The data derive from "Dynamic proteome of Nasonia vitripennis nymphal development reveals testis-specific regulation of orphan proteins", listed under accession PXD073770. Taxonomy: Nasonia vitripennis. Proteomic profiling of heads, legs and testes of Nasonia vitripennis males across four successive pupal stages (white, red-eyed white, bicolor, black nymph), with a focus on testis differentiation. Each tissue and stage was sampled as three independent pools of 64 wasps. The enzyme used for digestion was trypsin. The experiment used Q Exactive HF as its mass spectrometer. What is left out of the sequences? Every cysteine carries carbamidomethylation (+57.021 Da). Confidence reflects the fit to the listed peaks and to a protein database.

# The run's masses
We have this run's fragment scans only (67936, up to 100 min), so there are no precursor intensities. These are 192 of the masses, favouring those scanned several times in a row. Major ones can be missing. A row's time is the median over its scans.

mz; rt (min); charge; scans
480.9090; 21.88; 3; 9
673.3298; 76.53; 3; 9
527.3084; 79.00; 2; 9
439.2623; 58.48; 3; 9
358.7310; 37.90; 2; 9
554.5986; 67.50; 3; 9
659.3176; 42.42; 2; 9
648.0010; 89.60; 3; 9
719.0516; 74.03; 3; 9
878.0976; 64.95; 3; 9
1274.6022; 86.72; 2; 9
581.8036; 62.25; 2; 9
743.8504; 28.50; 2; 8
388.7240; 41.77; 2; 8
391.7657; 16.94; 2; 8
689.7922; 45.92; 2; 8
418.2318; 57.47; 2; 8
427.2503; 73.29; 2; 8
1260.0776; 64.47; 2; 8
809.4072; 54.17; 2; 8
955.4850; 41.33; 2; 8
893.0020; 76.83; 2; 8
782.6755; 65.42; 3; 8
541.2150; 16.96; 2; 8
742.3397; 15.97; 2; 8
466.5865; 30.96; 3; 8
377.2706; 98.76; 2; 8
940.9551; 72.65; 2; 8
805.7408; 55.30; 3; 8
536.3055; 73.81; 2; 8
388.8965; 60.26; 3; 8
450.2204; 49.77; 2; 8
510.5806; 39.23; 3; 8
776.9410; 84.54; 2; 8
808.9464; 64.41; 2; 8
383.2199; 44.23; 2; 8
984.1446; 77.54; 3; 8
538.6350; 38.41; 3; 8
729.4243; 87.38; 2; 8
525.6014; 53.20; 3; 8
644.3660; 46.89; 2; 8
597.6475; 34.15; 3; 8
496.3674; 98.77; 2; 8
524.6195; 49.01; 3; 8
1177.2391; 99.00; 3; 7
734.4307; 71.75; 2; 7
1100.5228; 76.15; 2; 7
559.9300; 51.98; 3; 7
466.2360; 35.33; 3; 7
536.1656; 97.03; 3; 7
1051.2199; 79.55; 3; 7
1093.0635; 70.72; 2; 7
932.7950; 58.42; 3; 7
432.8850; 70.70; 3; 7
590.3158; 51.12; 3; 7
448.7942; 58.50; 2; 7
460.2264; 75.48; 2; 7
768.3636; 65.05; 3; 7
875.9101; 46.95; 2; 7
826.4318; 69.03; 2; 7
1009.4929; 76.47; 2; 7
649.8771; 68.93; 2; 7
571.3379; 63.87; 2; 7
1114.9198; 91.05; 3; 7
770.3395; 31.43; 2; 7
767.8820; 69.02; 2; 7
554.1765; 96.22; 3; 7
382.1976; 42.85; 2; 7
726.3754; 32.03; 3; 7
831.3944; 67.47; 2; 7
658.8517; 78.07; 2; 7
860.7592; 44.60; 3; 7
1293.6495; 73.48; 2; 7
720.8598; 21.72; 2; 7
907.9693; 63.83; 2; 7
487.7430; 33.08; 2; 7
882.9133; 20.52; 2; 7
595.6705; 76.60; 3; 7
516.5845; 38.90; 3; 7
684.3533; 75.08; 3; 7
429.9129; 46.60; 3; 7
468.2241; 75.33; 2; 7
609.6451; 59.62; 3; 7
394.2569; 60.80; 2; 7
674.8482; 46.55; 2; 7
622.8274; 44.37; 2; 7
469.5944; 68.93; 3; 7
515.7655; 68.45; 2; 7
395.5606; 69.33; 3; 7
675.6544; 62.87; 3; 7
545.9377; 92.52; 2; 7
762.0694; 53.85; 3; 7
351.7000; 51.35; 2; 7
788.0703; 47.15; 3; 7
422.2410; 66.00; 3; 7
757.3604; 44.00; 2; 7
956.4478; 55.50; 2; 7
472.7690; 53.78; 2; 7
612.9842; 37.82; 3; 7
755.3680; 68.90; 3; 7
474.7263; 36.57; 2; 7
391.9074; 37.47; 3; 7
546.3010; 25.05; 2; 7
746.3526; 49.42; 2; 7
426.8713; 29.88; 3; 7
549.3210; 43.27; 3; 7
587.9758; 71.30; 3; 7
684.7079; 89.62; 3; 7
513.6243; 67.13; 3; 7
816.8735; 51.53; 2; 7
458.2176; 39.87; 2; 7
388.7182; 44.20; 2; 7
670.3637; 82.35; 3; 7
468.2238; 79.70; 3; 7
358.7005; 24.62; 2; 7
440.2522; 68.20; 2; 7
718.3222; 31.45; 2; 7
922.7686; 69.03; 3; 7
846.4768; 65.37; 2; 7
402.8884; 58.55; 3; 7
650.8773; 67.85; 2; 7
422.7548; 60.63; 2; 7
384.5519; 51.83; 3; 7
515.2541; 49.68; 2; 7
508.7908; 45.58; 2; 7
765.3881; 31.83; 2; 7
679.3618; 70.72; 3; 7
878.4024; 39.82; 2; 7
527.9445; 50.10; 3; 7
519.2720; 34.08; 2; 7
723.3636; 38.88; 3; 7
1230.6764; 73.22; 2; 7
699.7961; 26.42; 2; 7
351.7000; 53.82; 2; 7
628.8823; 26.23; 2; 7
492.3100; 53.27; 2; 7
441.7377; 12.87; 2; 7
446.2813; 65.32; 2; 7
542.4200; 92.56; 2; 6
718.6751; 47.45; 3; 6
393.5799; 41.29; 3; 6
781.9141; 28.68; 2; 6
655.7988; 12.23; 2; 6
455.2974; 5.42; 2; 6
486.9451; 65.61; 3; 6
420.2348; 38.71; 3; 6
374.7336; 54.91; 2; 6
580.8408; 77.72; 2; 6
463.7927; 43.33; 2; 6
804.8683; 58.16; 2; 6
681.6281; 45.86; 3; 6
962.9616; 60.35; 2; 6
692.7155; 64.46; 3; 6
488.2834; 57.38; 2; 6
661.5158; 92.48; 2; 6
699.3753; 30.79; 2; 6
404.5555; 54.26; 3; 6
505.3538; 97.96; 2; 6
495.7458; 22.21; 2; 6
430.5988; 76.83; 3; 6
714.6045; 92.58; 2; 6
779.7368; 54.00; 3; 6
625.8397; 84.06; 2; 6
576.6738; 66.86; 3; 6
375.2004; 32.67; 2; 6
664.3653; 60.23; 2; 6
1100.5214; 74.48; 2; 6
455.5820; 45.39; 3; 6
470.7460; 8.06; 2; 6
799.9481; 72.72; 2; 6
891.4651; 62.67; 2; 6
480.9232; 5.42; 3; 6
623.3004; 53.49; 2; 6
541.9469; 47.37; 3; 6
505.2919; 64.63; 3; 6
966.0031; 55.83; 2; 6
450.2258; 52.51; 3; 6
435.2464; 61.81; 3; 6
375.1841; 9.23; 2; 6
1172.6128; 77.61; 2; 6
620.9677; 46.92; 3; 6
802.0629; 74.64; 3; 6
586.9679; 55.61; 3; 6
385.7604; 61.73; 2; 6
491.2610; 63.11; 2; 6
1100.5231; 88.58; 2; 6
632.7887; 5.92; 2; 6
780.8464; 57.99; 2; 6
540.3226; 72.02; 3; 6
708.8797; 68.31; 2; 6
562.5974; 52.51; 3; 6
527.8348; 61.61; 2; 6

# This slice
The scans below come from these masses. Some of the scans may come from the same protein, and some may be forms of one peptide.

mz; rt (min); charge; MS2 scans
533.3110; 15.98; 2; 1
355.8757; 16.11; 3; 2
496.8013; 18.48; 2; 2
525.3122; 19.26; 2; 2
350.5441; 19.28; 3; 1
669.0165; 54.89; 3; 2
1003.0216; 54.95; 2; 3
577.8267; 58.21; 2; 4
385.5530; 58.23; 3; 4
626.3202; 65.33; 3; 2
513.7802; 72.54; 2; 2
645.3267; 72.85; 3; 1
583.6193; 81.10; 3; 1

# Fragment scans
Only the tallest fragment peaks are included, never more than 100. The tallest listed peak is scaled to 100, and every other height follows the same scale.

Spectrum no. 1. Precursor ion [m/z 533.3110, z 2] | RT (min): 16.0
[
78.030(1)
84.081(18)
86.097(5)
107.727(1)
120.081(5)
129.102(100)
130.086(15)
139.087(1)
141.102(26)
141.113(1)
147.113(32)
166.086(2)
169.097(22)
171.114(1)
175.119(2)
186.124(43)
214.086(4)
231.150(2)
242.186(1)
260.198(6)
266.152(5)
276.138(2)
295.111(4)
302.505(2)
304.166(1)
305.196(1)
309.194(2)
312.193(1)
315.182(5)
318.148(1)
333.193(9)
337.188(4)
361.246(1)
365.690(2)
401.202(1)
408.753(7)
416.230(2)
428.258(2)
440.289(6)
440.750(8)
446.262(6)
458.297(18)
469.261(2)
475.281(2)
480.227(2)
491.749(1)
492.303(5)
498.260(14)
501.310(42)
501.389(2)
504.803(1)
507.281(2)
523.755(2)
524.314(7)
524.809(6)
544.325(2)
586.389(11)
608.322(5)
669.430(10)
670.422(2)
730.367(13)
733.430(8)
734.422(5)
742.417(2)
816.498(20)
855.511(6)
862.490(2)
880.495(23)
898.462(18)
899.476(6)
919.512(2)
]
Peak identities:
- y1 +K, 147.113
- y2 +L, 260.198
- y3 +T, 361.246
- y4 +P, 458.297
- y5 +K, 586.389
- y6 +M[+15.9949], 733.430
- y7 +F, 880.495
- y7^2+, 440.750
- y8^2+ +K, 504.803
- b2 +GK, 186.124
- b3 +F, 333.193
- b4 +M[+15.9949], 480.227
- b5 +K, 608.322
- b8 +PTL, 919.512
- y1-H2O, 129.102
- y1-NH3, 130.086
- y2-H2O, 242.186
- y4-H2O, 440.289
- y6-CH4SO, 669.430
- y7-CH4SO, 816.498
- y7-H2O, 862.490
- y7-CH4SO^2+, 408.753
- b2-NH3, 169.097
- b3-H2O, 315.182
- b4-CH4SO, 416.230
- b5-CH4SO, 544.325
- b8-CH4SO, 855.511
- a3, 305.196
- parent-CH4SO^2+, 501.310
- internal-PTL, 312.193
- imm. K-NH3, 84.081
- imm. L/I, 86.097
- imm. F, 120.081
Suggested sequence: GKFM[+15.9949]KPTLK - 0.99
Looks chimeric with: APPAPAASDAAK [z=2] - b3 266.152, b4 337.188, y8 730.367, y10 898.462

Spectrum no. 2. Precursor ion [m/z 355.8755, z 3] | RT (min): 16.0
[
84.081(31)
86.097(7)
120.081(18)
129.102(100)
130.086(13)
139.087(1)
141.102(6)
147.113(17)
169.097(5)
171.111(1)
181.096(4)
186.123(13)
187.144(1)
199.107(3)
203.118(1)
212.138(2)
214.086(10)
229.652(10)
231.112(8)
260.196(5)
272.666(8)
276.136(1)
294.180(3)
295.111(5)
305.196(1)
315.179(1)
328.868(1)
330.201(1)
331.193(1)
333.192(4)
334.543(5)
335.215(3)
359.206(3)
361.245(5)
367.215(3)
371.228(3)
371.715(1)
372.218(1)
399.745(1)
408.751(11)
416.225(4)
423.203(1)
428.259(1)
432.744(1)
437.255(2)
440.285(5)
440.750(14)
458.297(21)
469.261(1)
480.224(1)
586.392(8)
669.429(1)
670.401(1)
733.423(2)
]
The same neutral mass as scan 1, at another charge and at about the same time. Shared peaks include that scan's b4, y1, y2, y3, y4, y5, y6 and y7^2+.
Peak identities:
- y1 +K, 147.113
- y2 +L, 260.196
- y3 +T, 361.245
- y4 +P, 458.297
- y4^2+, 229.652
- y5 +K, 586.392
- y6 +M[+15.9949], 733.423
- y6^2+, 367.215
- y7^2+ +F, 440.750
- b2 +GK, 186.123
- b3 +F, 333.192
- b4 +M[+15.9949], 480.224
- y1-H2O, 129.102
- y1-NH3, 130.086
- y4-H2O, 440.285
- y6-CH4SO, 669.429
- y6-CH4SO^2+, 335.215
- y7-CH4SO^2+, 408.751
- b2-NH3, 169.097
- b3-H2O, 315.179
- b4-CH4SO, 416.225
- a3, 305.196
- parent-CH4SO^3+, 334.543
- internal-PT-CO, 171.111
- internal-PT-H2O, 181.096
- internal-PT, 199.107
- internal-M[+15.9949]K, 276.136
- internal-FM[+15.9949], 295.111
- internal-KFM[+15.9949], 423.203
- imm. K-NH3, 84.081
- imm. L/I, 86.097
- imm. F, 120.081
Suggested sequence: GKFM[+15.9949]KPTLK - 0.99

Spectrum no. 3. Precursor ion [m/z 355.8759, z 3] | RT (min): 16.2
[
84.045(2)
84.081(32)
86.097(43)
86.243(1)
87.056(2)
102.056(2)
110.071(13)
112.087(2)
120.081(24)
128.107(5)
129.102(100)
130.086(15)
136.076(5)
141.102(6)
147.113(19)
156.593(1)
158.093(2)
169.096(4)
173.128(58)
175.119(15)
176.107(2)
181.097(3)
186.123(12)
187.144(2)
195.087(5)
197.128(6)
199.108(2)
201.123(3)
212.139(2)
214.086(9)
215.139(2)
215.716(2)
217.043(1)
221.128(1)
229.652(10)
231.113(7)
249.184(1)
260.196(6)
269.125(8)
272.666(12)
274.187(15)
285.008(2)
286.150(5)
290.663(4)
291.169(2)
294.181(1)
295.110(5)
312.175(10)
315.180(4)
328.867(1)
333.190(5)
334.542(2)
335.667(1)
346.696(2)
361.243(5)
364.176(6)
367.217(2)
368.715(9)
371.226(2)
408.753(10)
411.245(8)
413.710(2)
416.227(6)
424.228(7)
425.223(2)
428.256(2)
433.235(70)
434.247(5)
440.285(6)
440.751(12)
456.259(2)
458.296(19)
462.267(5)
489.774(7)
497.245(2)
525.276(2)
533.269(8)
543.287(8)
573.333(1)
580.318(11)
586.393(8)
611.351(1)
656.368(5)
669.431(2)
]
The same precursor as scan 2 and at about the same time. Recurring here: scan 2's y1, y2, y3, y4, y4^2+, y5, y6^2+ and y7^2+.
Peak identities:
- y1 +K, 147.113
- y2 +L, 260.196
- y3 +T, 361.243
- y4 +P, 458.296
- y4^2+, 229.652
- y5 +K, 586.393
- y6^2+ +M[+15.9949], 367.217
- y7^2+ +F, 440.751
- b2 +GK, 186.123
- b3 +F, 333.190
- y1-H2O, 129.102
- y1-NH3, 130.086
- y4-H2O, 440.285
- y6-CH4SO, 669.431
- y7-CH4SO^2+, 408.753
- b2-NH3, 169.096
- b3-H2O, 315.180
- b3-H2O^2+, 158.093
- b4-CH4SO, 416.227
- parent-CH4SO^3+, 334.542
- imm. K-NH3, 84.081
- imm. L/I, 86.097
- imm. F, 120.081
Suggested sequence: GKFM[+15.9949]KPTLK - 0.99

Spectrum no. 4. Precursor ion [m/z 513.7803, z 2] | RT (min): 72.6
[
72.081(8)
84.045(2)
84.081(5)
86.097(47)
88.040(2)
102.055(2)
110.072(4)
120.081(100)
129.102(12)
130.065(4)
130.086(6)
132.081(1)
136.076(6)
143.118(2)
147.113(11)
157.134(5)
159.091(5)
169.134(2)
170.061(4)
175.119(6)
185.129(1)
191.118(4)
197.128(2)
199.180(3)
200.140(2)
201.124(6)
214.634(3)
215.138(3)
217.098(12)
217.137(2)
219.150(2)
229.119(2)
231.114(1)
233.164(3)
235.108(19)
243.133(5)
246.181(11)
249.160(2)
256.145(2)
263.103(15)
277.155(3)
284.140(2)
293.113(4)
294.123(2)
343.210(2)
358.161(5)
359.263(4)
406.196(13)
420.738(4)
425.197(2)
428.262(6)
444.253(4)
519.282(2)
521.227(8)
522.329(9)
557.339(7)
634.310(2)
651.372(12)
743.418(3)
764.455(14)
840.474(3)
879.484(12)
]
Peak identities:
- y1 +K, 147.113
- y2 +V, 246.181
- y3 +I, 359.263
- y4 +Y, 522.329
- y5 +E, 651.372
- y6 +I, 764.455
- y7 +D, 879.484
- b2 +FD, 263.103
- y1-H2O, 129.102
- y1-NH3, 130.086
- a2, 235.108
- internal-DI-CO, 201.124
- internal-IE-CO, 215.138
- internal-DI, 229.119
- internal-IE, 243.133
- internal-YI-CO, 249.160
- internal-YI, 277.155
- internal-EY, 293.113
- internal-DIE, 358.161
- internal-IEY, 406.196
- internal-IEYI, 519.282
- internal-DIEY, 521.227
- imm. V, 72.081
- imm. E-H2O, 84.045
- imm. K-NH3, 84.081
- imm. L/I, 86.097
- imm. D, 88.040
- imm. E, 102.055
- imm. F, 120.081
- imm. Y, 136.076
Suggested sequence: FDIEYIVK - 0.99
Looks chimeric with: WPWITPAR [z=2] - y1 175.119, b2 284.140, y3 343.210, y4 444.253, y5 557.339, y6 743.418, y7 840.474

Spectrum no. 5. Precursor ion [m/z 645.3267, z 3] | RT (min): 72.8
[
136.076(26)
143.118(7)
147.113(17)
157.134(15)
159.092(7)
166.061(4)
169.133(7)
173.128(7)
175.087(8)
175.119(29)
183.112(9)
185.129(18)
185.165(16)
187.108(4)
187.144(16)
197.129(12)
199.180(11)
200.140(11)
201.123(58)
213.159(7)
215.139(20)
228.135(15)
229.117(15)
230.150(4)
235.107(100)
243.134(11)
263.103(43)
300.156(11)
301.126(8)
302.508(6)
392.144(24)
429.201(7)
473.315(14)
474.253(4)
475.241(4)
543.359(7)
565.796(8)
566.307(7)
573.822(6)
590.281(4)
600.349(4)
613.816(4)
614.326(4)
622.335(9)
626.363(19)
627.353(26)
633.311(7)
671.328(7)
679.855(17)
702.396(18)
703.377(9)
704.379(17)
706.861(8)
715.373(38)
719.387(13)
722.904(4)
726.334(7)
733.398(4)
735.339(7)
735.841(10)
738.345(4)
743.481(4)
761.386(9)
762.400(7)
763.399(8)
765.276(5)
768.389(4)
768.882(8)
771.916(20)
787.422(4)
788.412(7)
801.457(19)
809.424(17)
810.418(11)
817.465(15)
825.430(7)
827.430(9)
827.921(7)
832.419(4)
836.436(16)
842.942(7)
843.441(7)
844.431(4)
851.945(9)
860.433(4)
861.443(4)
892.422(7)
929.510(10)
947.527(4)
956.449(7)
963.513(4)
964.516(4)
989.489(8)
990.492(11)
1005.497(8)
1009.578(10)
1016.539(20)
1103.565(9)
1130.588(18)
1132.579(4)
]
Peak identities:
- y1 +K, 147.113
- y4 +LRG, 473.315
- y6 +ND, 702.396
- y7 +V, 801.457
- y8 +Q, 929.510
- y9 +S, 1016.539
- y10 +N, 1130.588
- y10^2+, 565.796
- y11^2+ +L, 622.335
- y12^2+ +D, 679.855
- y13^2+ +A, 715.373
- y14^2+ +I, 771.916
- y15^2+ +E, 836.436
- b2 +DF, 263.103
- b3 +E, 392.144
- y2-NH3, 187.108
- y13-NH3^2+, 706.861
- y14-NH3^2+, 763.399
- y15-H2O^2+, 827.430
- y15-NH3^2+, 827.921
- a2, 235.107
- internal-IAD, 300.156
Suggested sequence: DFEIADLNSQVNDLRGK - 0.99

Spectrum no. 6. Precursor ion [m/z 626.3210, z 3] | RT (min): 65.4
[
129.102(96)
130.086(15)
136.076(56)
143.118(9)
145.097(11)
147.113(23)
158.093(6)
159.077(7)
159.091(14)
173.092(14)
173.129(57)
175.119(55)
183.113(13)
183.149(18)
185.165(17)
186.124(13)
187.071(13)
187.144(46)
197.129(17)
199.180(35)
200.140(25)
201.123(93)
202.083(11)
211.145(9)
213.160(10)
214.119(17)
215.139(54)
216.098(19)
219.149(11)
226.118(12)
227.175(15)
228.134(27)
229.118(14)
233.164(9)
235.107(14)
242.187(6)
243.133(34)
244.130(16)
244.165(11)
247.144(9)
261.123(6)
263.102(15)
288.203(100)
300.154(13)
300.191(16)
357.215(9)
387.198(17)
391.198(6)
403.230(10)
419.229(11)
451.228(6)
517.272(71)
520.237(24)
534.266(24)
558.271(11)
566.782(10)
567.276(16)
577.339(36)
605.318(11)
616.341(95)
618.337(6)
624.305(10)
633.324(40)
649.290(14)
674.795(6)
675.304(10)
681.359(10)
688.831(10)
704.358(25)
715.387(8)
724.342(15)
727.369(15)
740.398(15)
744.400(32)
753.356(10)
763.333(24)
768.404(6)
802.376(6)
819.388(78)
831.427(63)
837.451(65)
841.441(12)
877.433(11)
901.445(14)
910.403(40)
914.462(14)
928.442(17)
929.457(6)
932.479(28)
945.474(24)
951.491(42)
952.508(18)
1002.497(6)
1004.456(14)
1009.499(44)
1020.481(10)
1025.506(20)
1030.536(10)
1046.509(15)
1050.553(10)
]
Peak identities:
- y1 +R, 175.119
- y2 +L, 288.203
- y3 +D, 403.230
- y4 +N, 517.272
- y5 +V, 616.341
- y6 +Q, 744.400
- y7 +S, 831.427
- y8 +N, 945.474
- b2 +KD, 244.130
- b3 +F, 391.198
- b4 +E, 520.237
- b5 +I, 633.324
- b6 +A, 704.358
- b7 +D, 819.388
- b8 +L, 932.479
- b9 +N, 1046.509
- b10^2+ +S, 567.276
- y1-NH3, 158.093
- y6-NH3, 727.369
- y8-NH3, 928.442
- b2-H2O, 226.118
- b8-H2O, 914.462
- b10-H2O^2+, 558.271
- internal-IAD, 300.154
Suggested sequence: KDFEIADLNSQVNDLR - 0.99

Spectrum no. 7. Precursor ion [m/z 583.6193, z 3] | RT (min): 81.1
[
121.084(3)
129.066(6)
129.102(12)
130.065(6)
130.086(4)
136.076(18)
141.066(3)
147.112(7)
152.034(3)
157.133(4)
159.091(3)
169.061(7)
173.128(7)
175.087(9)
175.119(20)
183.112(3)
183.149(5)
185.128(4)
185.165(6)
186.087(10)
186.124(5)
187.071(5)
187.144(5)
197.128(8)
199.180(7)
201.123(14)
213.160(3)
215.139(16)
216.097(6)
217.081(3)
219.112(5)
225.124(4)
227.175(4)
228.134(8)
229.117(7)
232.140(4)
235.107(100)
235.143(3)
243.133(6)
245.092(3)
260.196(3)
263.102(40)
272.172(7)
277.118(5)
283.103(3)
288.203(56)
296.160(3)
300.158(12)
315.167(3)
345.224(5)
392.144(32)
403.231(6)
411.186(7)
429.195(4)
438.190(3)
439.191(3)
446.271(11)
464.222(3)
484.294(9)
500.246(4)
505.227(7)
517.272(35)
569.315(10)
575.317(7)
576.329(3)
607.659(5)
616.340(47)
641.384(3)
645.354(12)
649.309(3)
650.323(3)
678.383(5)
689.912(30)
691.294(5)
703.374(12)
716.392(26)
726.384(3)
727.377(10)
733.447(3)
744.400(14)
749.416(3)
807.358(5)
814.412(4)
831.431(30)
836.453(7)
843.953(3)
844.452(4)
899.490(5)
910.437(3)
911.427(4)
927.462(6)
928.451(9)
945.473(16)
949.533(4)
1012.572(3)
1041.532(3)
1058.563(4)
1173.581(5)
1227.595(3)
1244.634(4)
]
Against scan 6, this peptide measures about 128.11 Da lighter. Recurring here: scan 6's y1, y2, y3, y4, y5, y6, y7 and y8. Shifted by that mass: that scan's b5 to 505.227 (b4 here), b7 to 691.294 (b6 here).
Peak identities:
- y1 +R, 175.119
- y2 +L, 288.203
- y3 +D, 403.231
- y4 +N, 517.272
- y5 +V, 616.340
- y6 +Q, 744.400
- y7 +S, 831.431
- y8 +N, 945.473
- y9 +L, 1058.563
- y10 +D, 1173.581
- b2 +DF, 263.102
- b3 +E, 392.144
- b4 +I, 505.227
- b6 +AD, 691.294
- y4-NH3, 500.246
- y5-NH3^2+, 300.158
- y6-H2O, 726.384
- y6-NH3, 727.377
- y8-H2O, 927.462
- y8-NH3, 928.451
- y9-NH3, 1041.532
- y11-NH3, 1227.595
- b2-H2O, 245.092
- a2, 235.107
- internal-IA-CO, 157.133
- internal-IA, 185.128
- internal-AD, 187.071
- internal-DL-CO, 201.123
- internal-EI-CO, 215.139
- internal-SQ, 216.097
- internal-EI-H2O, 225.124
- internal-LN, 228.134
- internal-DL, 229.117
- internal-EI, 243.133
- internal-FE, 277.118
- internal-LNS, 315.167
- internal-EIAD, 429.195
Suggested sequence: DFEIADLNSQVNDLR - 0.99

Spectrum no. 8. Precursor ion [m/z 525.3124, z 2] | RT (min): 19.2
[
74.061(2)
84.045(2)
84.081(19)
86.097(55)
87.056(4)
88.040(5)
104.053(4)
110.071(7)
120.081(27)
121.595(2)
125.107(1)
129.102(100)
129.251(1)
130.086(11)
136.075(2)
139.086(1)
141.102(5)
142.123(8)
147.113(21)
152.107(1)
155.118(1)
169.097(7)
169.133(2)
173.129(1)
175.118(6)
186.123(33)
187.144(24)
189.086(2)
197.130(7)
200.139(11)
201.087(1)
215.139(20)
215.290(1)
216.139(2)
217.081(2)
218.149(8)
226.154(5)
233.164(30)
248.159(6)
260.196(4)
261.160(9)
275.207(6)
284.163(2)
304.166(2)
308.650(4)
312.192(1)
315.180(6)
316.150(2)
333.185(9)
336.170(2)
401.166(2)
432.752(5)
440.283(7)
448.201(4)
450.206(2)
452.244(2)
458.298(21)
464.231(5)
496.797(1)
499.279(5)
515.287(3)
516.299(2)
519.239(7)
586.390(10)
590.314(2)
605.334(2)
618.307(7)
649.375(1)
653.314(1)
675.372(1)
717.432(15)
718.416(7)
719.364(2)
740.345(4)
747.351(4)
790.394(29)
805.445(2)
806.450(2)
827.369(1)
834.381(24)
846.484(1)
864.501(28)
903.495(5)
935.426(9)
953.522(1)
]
Against scan 2, the neutral mass is about 15.99 Da lighter. Recurring here: scan 2's b2, y1, y2, y4 and y5. Moved by the same mass, divided by the ion's charge: that scan's b4 to 464.231, y6 to 717.432, y7^2+ to 432.752.
Peak identities:
- y1 +K, 147.113
- y2 +L, 260.196
- y4 +PT, 458.298
- y5 +K, 586.390
- y6 +M, 717.432
- y7 +F, 864.501
- y7^2+, 432.752
- y8^2+ +K, 496.797
- b2 +GK, 186.123
- b4 +FM, 464.231
- y1-H2O, 129.102
- y1-NH3, 130.086
- y4-H2O, 440.283
- y7-H2O, 846.484
- b2-NH3, 169.097
- b3-H2O, 315.180
- parent-H2O^2+, 516.299
- internal-PTL, 312.192
- imm. T, 74.061
- imm. K-NH3, 84.081
- imm. L/I, 86.097
- imm. M, 104.053
- imm. F, 120.081
Suggested sequence: GKFMKPTLK - 0.99
Looks chimeric with: ITSEVADDAK [z=2] - b2 215.139, y2 218.149, y4 448.201, y5 519.239, y6 618.307, y7 747.351, y8 834.381, y9 935.426

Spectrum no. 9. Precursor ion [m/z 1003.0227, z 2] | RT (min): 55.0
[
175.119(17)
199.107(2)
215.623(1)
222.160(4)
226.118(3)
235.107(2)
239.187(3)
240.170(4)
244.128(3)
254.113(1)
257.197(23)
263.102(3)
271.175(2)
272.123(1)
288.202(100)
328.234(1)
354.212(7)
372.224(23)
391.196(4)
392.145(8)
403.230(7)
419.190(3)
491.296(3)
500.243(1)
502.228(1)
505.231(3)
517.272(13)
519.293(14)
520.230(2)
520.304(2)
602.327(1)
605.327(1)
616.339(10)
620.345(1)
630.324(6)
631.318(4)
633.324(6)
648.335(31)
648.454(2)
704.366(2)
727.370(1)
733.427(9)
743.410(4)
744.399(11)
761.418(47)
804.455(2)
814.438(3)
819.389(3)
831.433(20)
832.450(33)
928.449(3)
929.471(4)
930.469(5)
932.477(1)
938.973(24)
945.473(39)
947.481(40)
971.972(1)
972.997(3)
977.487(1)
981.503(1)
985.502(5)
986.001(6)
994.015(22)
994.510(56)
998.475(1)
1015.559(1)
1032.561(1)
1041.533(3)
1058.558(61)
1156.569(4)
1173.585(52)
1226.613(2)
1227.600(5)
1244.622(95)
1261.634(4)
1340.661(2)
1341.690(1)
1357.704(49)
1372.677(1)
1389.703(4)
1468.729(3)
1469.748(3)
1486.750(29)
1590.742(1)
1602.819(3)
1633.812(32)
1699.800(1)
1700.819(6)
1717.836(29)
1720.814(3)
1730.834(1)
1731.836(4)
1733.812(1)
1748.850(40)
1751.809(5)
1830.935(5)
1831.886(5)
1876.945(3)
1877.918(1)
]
Relative to scan 6, the neutral mass is about 128.09 Da heavier. Shared peaks include scan 6's y1, y2, y3, y4, y5, y6, y7 and y8. Shifted by that mass: scan 6's b2 to 372.224 (b3 here), b3 to 519.293 (b4 here), b4 to 648.335 (b5 here), b5 to 761.418 (b6 here), b6 to 832.450 (b7 here).
Peak identities:
- y1 +R, 175.119
- y2 +L, 288.202
- y3 +D, 403.230
- y4 +N, 517.272
- y5 +V, 616.339
- y6 +Q, 744.399
- y7 +S, 831.433
- y8 +N, 945.473
- y9 +L, 1058.558
- y10 +D, 1173.585
- y11 +A, 1244.622
- y12 +I, 1357.704
- y13 +E, 1486.750
- y14 +F, 1633.812
- y15 +D, 1748.850
- y16 +K, 1876.945
- y16^2+, 938.973
- b2 +KK, 257.197
- b3 +D, 372.224
- b4 +F, 519.293
- b5 +E, 648.335
- b6 +I, 761.418
- b7 +A, 832.450
- b8 +D, 947.481
- b11 +LNS, 1261.634
- b11^2+, 631.318
- b12 +Q, 1389.703
- b14 +VN, 1602.819
- b15 +D, 1717.836
- b16 +L, 1830.935
- y2-NH3, 271.175
- y4-NH3, 500.243
- y6-NH3, 727.370
- y8-NH3, 928.449
- y9-NH3, 1041.533
- y10-NH3, 1156.569
- y11-H2O, 1226.613
- y11-NH3, 1227.600
- y13-H2O, 1468.729
- y15-H2O, 1730.834
- b2-H2O, 239.187
- b2-NH3, 240.170
- b3-H2O, 354.212
- b5-H2O, 630.324
- b6-H2O, 743.410
- b7-H2O, 814.438
- b8-H2O, 929.471
- b12-NH3, 1372.677
- b15-NH3, 1700.819
- a4, 491.296
- a6, 733.427
- a7, 804.455
- parent-H2O^2+, 994.015
- parent-NH3^2+, 994.510
- internal-DF-CO, 235.107
- internal-KD, 244.128
- internal-DF, 263.102
- internal-KDF, 391.196
- internal-DFE, 392.145
- internal-DFEI, 505.231
Suggested sequence: KKDFEIADLNSQVNDLR - 0.99

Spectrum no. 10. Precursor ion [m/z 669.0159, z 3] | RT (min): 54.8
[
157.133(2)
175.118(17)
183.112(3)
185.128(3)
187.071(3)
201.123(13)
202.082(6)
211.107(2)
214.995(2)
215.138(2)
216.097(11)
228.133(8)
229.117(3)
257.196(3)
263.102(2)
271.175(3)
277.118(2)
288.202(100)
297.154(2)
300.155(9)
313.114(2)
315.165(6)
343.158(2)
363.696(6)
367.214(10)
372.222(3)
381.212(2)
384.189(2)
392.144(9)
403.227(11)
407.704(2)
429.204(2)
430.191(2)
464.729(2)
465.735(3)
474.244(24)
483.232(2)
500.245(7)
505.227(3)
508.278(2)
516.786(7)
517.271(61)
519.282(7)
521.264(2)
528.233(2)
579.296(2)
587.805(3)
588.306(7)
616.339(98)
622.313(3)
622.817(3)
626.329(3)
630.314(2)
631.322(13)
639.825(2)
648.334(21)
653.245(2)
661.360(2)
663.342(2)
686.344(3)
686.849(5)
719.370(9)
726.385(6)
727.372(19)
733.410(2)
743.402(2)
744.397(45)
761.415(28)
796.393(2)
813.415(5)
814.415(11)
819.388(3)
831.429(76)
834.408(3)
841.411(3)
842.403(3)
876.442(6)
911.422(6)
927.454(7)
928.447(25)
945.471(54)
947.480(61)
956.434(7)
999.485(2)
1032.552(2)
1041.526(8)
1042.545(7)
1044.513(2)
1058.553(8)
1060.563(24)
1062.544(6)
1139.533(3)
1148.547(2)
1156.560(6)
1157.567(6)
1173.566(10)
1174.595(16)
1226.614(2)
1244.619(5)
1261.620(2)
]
The same neutral mass as scan 9, at another charge and at about the same time. Recurring here: scan 9's y3, y4, y5, y6, y7, y8, y9 and y11.
Peak identities:
- y1 +R, 175.118
- y2 +L, 288.202
- y3 +D, 403.227
- y4 +N, 517.271
- y5 +V, 616.339
- y6 +Q, 744.397
- y7 +S, 831.429
- y8 +N, 945.471
- y9 +L, 1058.553
- y11 +AD, 1244.619
- y11^2+, 622.817
- b2 +KK, 257.196
- b3 +D, 372.222
- b5 +FE, 648.334
- b6 +I, 761.415
- b6^2+, 381.212
- b8 +AD, 947.480
- b8^2+, 474.244
- b9 +L, 1060.563
- b10 +N, 1174.595
- b10^2+, 587.805
- b11^2+ +S, 631.322
- y2-NH3, 271.175
- y4-NH3, 500.245
- y6-H2O, 726.385
- y6-NH3, 727.372
- y6-H2O^2+, 363.696
- y7-H2O, 813.415
- y7-NH3^2+, 407.704
- y8-H2O, 927.454
- y8-NH3, 928.447
- y8-NH3^2+, 464.729
- y9-NH3, 1041.526
- y9-NH3^2+, 521.264
- y10-NH3, 1156.560
- y11-H2O, 1226.614
- b6-H2O, 743.402
- b8-NH3^2+, 465.735
- b9-H2O, 1042.545
- b10-NH3^2+, 579.296
- b11-H2O^2+, 622.313
- b12-H2O^2+, 686.344
- parent-NH3^3+, 663.342
- internal-IA-CO, 157.133
- internal-IA, 185.128
- internal-AD, 187.071
- internal-DL-CO, 201.123
- internal-NS, 202.082
- internal-SQ, 216.097
- internal-LN, 228.133
- internal-DL, 229.117
- internal-DF, 263.102
- internal-FE, 277.118
- internal-LNS-H2O, 297.154
- internal-IAD, 300.155
- internal-LNS, 315.165
- internal-DLN, 343.158
- internal-DFE, 392.144
- internal-NSQV, 429.204
- internal-DLNS, 430.191
- internal-DFEI, 505.227
- y10-NH3 M+1, 1157.567
Suggested sequence: KKDFEIADLNSQVNDLR - 0.99

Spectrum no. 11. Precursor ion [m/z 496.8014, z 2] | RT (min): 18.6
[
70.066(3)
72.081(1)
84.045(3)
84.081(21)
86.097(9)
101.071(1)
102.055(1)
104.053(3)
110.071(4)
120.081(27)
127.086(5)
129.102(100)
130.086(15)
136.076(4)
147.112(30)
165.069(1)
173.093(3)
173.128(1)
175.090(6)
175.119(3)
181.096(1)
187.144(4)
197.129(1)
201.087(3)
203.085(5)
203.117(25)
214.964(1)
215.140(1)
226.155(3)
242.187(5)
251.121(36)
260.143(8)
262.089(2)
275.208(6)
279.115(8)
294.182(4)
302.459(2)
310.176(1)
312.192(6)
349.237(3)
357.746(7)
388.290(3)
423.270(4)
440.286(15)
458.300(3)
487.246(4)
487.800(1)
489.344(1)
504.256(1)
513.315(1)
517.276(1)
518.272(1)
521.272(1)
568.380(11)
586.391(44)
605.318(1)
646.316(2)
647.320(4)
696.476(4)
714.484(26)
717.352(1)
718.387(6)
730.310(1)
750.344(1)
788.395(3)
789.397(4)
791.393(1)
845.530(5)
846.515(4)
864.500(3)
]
Peak identities:
- y1 +K, 147.112
- y2 +K, 275.208
- y3 +L, 388.290
- y4 +T, 489.344
- y5 +P, 586.391
- y6 +K, 714.484
- y6^2+, 357.746
- y7 +M, 845.530
- y7^2+, 423.270
- b2 +FM, 279.115
- b4 +KP, 504.256
- b5 +T, 605.318
- b6 +L, 718.387
- y1-H2O, 129.102
- y1-NH3, 130.086
- y5-H2O, 568.380
- y6-H2O, 696.476
- y6-NH3^2+, 349.237
- a2, 251.121
- parent-H2O^2+, 487.800
- internal-TL-CO, 187.144
- internal-TL-H2O, 197.129
- internal-TL, 215.140
- internal-KP, 226.155
- internal-LK, 242.187
- internal-MK, 260.143
- internal-PTL-H2O, 294.182
- internal-PTL, 312.192
- internal-KPTL, 440.286
- imm. P, 70.066
- imm. K-NH3, 84.081
- imm. L/I, 86.097
- imm. M, 104.053
- imm. F, 120.081
Suggested sequence: FMKPTLKK - 0.99

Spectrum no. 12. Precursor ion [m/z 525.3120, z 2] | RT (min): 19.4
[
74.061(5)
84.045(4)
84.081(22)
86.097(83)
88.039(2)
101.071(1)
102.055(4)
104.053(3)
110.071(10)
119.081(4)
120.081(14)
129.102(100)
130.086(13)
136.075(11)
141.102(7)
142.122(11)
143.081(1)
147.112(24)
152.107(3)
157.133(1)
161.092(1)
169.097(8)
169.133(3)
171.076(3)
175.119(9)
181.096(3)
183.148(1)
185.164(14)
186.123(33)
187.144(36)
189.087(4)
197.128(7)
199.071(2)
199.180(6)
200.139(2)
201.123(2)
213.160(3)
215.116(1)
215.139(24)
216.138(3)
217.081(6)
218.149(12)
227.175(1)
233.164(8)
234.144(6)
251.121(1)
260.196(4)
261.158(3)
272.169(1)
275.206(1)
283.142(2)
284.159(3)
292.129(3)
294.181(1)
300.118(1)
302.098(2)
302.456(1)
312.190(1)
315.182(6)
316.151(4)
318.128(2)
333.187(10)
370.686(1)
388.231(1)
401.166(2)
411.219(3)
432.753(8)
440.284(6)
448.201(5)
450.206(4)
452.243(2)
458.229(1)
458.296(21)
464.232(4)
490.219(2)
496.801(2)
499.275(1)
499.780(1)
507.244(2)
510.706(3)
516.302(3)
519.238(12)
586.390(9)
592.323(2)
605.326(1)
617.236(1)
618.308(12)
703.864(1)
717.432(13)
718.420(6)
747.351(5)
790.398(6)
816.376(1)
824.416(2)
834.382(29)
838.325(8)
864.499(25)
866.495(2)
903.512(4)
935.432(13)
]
The same precursor as scan 8 and at about the same time. Shared peaks include scan 8's y1, y2, y4, y5, y6, y7, y7^2+ and y8^2+.
Peak identities:
- y1 +K, 147.112
- y2 +L, 260.196
- y4 +PT, 458.296
- y5 +K, 586.390
- y6 +M, 717.432
- y7 +F, 864.499
- y7^2+, 432.753
- y8^2+ +K, 496.801
- b2 +GK, 186.123
- b4 +FM, 464.232
- b5 +K, 592.323
- b8 +PTL, 903.512
- y1-H2O, 129.102
- y1-NH3, 130.086
- y4-H2O, 440.284
- b2-NH3, 169.097
- b3-H2O, 315.182
- parent-H2O^2+, 516.302
- internal-PTL-H2O, 294.181
- internal-PTL, 312.190
- imm. T, 74.061
- imm. K-NH3, 84.081
- imm. L/I, 86.097
- imm. M, 104.053
- imm. F, 120.081
Suggested sequence: GKFMKPTLK - 0.99
Looks chimeric with: ITSEVADDAK [z=2] - b2 215.139, y2 218.149, y4 448.201, y5 519.238, y6 618.308, y7 747.351, y8 834.382, y9 935.432

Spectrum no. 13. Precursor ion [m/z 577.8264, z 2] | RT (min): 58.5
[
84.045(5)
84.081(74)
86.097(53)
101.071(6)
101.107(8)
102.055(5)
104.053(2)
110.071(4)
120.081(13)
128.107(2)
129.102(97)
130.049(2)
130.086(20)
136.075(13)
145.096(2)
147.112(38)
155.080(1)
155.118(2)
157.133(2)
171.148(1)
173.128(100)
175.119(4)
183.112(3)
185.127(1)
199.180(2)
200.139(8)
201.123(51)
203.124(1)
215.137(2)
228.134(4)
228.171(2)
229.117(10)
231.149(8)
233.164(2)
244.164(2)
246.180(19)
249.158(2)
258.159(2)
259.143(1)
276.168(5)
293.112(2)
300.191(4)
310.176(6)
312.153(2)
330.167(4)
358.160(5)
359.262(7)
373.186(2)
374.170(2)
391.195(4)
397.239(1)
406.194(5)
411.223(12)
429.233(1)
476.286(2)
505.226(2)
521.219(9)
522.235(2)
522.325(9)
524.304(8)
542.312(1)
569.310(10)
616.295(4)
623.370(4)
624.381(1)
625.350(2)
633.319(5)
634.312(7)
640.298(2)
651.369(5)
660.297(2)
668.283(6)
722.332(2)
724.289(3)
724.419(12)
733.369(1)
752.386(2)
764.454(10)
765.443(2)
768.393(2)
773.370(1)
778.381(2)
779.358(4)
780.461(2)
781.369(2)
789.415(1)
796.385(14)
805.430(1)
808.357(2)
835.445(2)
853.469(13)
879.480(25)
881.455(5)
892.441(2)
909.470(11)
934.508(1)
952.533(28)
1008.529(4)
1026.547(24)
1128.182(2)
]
Compared with scan 4, the neutral mass is about 128.09 Da heavier. Recurring here: that scan's y1, y2, y3, y4, y5, y6 and y7. Moved by the same mass: scan 4's b2 to 391.195 (b3 here).
Peak identities:
- y1 +K, 147.112
- y2 +V, 246.180
- y3 +I, 359.262
- y4 +Y, 522.325
- y5 +E, 651.369
- y6 +I, 764.454
- y7 +D, 879.480
- y8 +F, 1026.547
- b2 +KF, 276.168
- b3 +D, 391.195
- b5 +IE, 633.319
- b6 +Y, 796.385
- b7 +I, 909.470
- b8 +V, 1008.529
- y1-H2O, 129.102
- y1-NH3, 130.086
- y2-H2O, 228.171
- b2-H2O, 258.159
- b2-NH3, 259.143
- b3-H2O, 373.186
- b3-NH3, 374.170
- b5-NH3, 616.295
- b6-H2O, 778.381
- b6-NH3, 779.358
- b7-NH3, 892.441
- a1, 101.107
- a6, 768.393
- parent-NH3^2+, 569.310
- internal-DIE, 358.160
- internal-IEY, 406.194
- internal-FDIE, 505.226
- internal-DIEY, 521.219
- imm. E-H2O, 84.045
- imm. K-NH3, 84.081
- imm. L/I, 86.097
- imm. E, 102.055
- imm. F, 120.081
- imm. Y, 136.075
Suggested sequence: KFDIEYIVK - 0.99

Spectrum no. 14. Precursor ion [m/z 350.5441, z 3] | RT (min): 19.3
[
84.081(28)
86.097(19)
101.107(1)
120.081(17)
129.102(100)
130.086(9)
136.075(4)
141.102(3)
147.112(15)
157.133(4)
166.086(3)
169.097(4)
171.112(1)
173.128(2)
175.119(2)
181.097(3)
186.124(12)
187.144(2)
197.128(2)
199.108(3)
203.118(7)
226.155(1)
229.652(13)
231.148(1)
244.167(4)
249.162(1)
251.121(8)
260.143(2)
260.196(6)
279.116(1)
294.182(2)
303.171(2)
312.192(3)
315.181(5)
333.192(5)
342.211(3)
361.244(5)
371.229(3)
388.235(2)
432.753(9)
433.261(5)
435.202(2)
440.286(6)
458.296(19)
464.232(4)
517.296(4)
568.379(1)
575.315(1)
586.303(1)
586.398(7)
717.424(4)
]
The same neutral mass as scan 8, at another charge and at about the same time. Shared peaks include scan 8's b2, b4, y1, y2, y4 and y7^2+.
Peak identities:
- y1 +K, 147.112
- y2 +L, 260.196
- y3 +T, 361.244
- y4 +P, 458.296
- y4^2+, 229.652
- y7^2+ +FMK, 432.753
- b2 +GK, 186.124
- b3 +F, 333.192
- b4 +M, 464.232
- y1-H2O, 129.102
- y1-NH3, 130.086
- y4-H2O, 440.286
- y5-H2O, 568.379
- b2-NH3, 169.097
- b3-H2O, 315.181
- internal-PT-CO, 171.112
- internal-PT-H2O, 181.097
- internal-PT, 199.108
- internal-KP, 226.155
- internal-FM-CO, 251.121
- internal-MK, 260.143
- internal-FM, 279.116
- internal-PTL-H2O, 294.182
- internal-PTL, 312.192
- imm. K-NH3, 84.081
- imm. L/I, 86.097
- imm. K, 101.107
- imm. F, 120.081
Suggested sequence: GKFMKPTLK - 0.99

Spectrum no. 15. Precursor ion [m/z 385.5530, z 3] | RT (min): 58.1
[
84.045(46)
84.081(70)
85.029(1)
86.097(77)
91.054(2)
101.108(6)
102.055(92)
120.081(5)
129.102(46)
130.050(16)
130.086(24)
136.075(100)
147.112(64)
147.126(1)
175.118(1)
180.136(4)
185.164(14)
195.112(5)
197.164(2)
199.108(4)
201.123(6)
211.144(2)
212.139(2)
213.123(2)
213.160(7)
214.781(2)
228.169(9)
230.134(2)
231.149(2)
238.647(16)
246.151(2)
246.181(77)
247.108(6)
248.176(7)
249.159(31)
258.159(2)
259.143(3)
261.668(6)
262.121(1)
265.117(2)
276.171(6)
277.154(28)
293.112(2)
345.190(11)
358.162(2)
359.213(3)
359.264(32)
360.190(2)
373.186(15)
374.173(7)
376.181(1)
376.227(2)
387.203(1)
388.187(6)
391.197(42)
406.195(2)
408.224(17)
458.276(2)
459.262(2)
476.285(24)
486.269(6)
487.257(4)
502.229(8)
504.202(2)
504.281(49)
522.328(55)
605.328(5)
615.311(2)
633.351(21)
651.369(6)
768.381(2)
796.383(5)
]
The same neutral mass as scan 13, at another charge and at about the same time. Shared peaks include scan 13's b2, b3, b6, y1, y2, y3, y4 and y5.
Peak identities:
- y1 +K, 147.112
- y2 +V, 246.181
- y3 +I, 359.264
- y3^2+, 180.136
- y4 +Y, 522.328
- y4^2+, 261.668
- y5 +E, 651.369
- b2 +KF, 276.171
- b3 +D, 391.197
- b4 +I, 504.281
- b6 +EY, 796.383
- y1-H2O, 129.102
- y1-NH3, 130.086
- y2-H2O, 228.169
- b2-H2O, 258.159
- b2-NH3, 259.143
- b3-H2O, 373.186
- b3-NH3, 374.173
- b4-H2O, 486.269
- b4-NH3, 487.257
- b5-H2O, 615.311
- a1, 101.108
- a2, 248.176
- a4, 476.285
- internal-IV-CO, 185.164
- internal-IV, 213.160
- internal-YI-CO, 249.159
- internal-EY-CO, 265.117
- internal-YI, 277.154
- internal-EY, 293.112
- internal-DIE, 358.162
- internal-IEY-H2O, 388.187
- internal-IEY, 406.195
- imm. E-H2O, 84.045
- imm. K-NH3, 84.081
- imm. L/I, 86.097
- imm. E, 102.055
- imm. F, 120.081
- imm. Y, 136.075
Suggested sequence: KFDIEYIVK - 0.99

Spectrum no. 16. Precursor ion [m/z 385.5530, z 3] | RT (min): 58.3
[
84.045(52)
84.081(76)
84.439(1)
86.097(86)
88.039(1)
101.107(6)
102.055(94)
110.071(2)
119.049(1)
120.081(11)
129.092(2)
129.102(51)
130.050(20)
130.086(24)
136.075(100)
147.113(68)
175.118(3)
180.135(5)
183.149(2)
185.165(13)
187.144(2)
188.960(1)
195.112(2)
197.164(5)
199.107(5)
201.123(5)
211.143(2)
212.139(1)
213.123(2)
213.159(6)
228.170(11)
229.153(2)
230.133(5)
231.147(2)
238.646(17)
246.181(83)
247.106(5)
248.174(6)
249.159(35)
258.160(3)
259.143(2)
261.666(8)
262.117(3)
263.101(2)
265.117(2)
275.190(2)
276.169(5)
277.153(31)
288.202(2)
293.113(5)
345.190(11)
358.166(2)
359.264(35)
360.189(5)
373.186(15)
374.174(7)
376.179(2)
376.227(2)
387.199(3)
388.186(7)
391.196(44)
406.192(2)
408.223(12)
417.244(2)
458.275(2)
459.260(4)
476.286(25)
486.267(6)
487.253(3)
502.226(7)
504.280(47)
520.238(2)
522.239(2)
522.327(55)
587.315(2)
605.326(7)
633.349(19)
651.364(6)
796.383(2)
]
The same precursor as scan 15 and at about the same time. The peaks in common include scan 15's b6, y1, y2, y3, y3^2+, y4, y4^2+ and y5.
Peak identities:
- y1 +K, 147.113
- y2 +V, 246.181
- y3 +I, 359.264
- y3^2+, 180.135
- y4 +Y, 522.327
- y4^2+, 261.666
- y5 +E, 651.364
- b2 +KF, 276.169
- b3 +D, 391.196
- b4 +I, 504.280
- b6 +EY, 796.383
- y1-H2O, 129.102
- y1-NH3, 130.086
- y2-H2O, 228.170
- y2-NH3, 229.153
- b2-H2O, 258.160
- b2-NH3, 259.143
- b3-H2O, 373.186
- b3-NH3, 374.174
- b4-H2O, 486.267
- b4-NH3, 487.253
- a1, 101.107
- a2, 248.174
- a4, 476.286
- internal-IV-CO, 185.165
- internal-IV, 213.159
- internal-YI-CO, 249.159
- internal-FD, 263.101
- internal-EY-CO, 265.117
- internal-YI, 277.153
- internal-EY, 293.113
- internal-IEY-H2O, 388.186
- internal-IEY, 406.192
- imm. E-H2O, 84.045
- imm. K-NH3, 84.081
- imm. L/I, 86.097
- imm. D, 88.039
- imm. E, 102.055
- imm. F, 120.081
- imm. Y, 136.075
Suggested sequence: KFDIEYIVK - 0.99

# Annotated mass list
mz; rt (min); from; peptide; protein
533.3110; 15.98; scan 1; GKFM[+15.9949]KPTLK; Troponin I (A0A7M7QRK2)
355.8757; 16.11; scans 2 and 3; GKFM[+15.9949]KPTLK; Troponin I (A0A7M7QRK2)
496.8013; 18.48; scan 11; FMKPTLKK; Troponin I (A0A7M7QRK2)
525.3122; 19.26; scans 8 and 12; GKFMKPTLK; Troponin I (A0A7M7QRK2)
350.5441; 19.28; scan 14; GKFMKPTLK; Troponin I (A0A7M7QRK2)
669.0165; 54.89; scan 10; KKDFEIADLNSQVNDLR; Troponin I (A0A7M7QRK2)
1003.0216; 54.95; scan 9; KKDFEIADLNSQVNDLR; Troponin I (A0A7M7QRK2)
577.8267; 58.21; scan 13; KFDIEYIVK; Troponin I (A0A7M7QRK2)
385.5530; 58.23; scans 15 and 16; KFDIEYIVK; Troponin I (A0A7M7QRK2)
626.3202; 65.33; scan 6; KDFEIADLNSQVNDLR; Troponin I (A0A7M7QRK2)
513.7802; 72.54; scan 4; FDIEYIVK; Troponin I (A0A7M7QRK2)
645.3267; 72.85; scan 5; DFEIADLNSQVNDLRGK; Troponin I (A0A7M7QRK2)
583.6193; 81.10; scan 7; DFEIADLNSQVNDLR; Troponin I (A0A7M7QRK2)

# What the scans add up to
- Scans 1, 2, 3, 4, 5, 6, 7, 8, 9, 10, 11, 12, 13, 14, 15 and 16: 8 peptides of Troponin I (A0A7M7QRK2). These scans cover residues 116-151 of its 204 residues.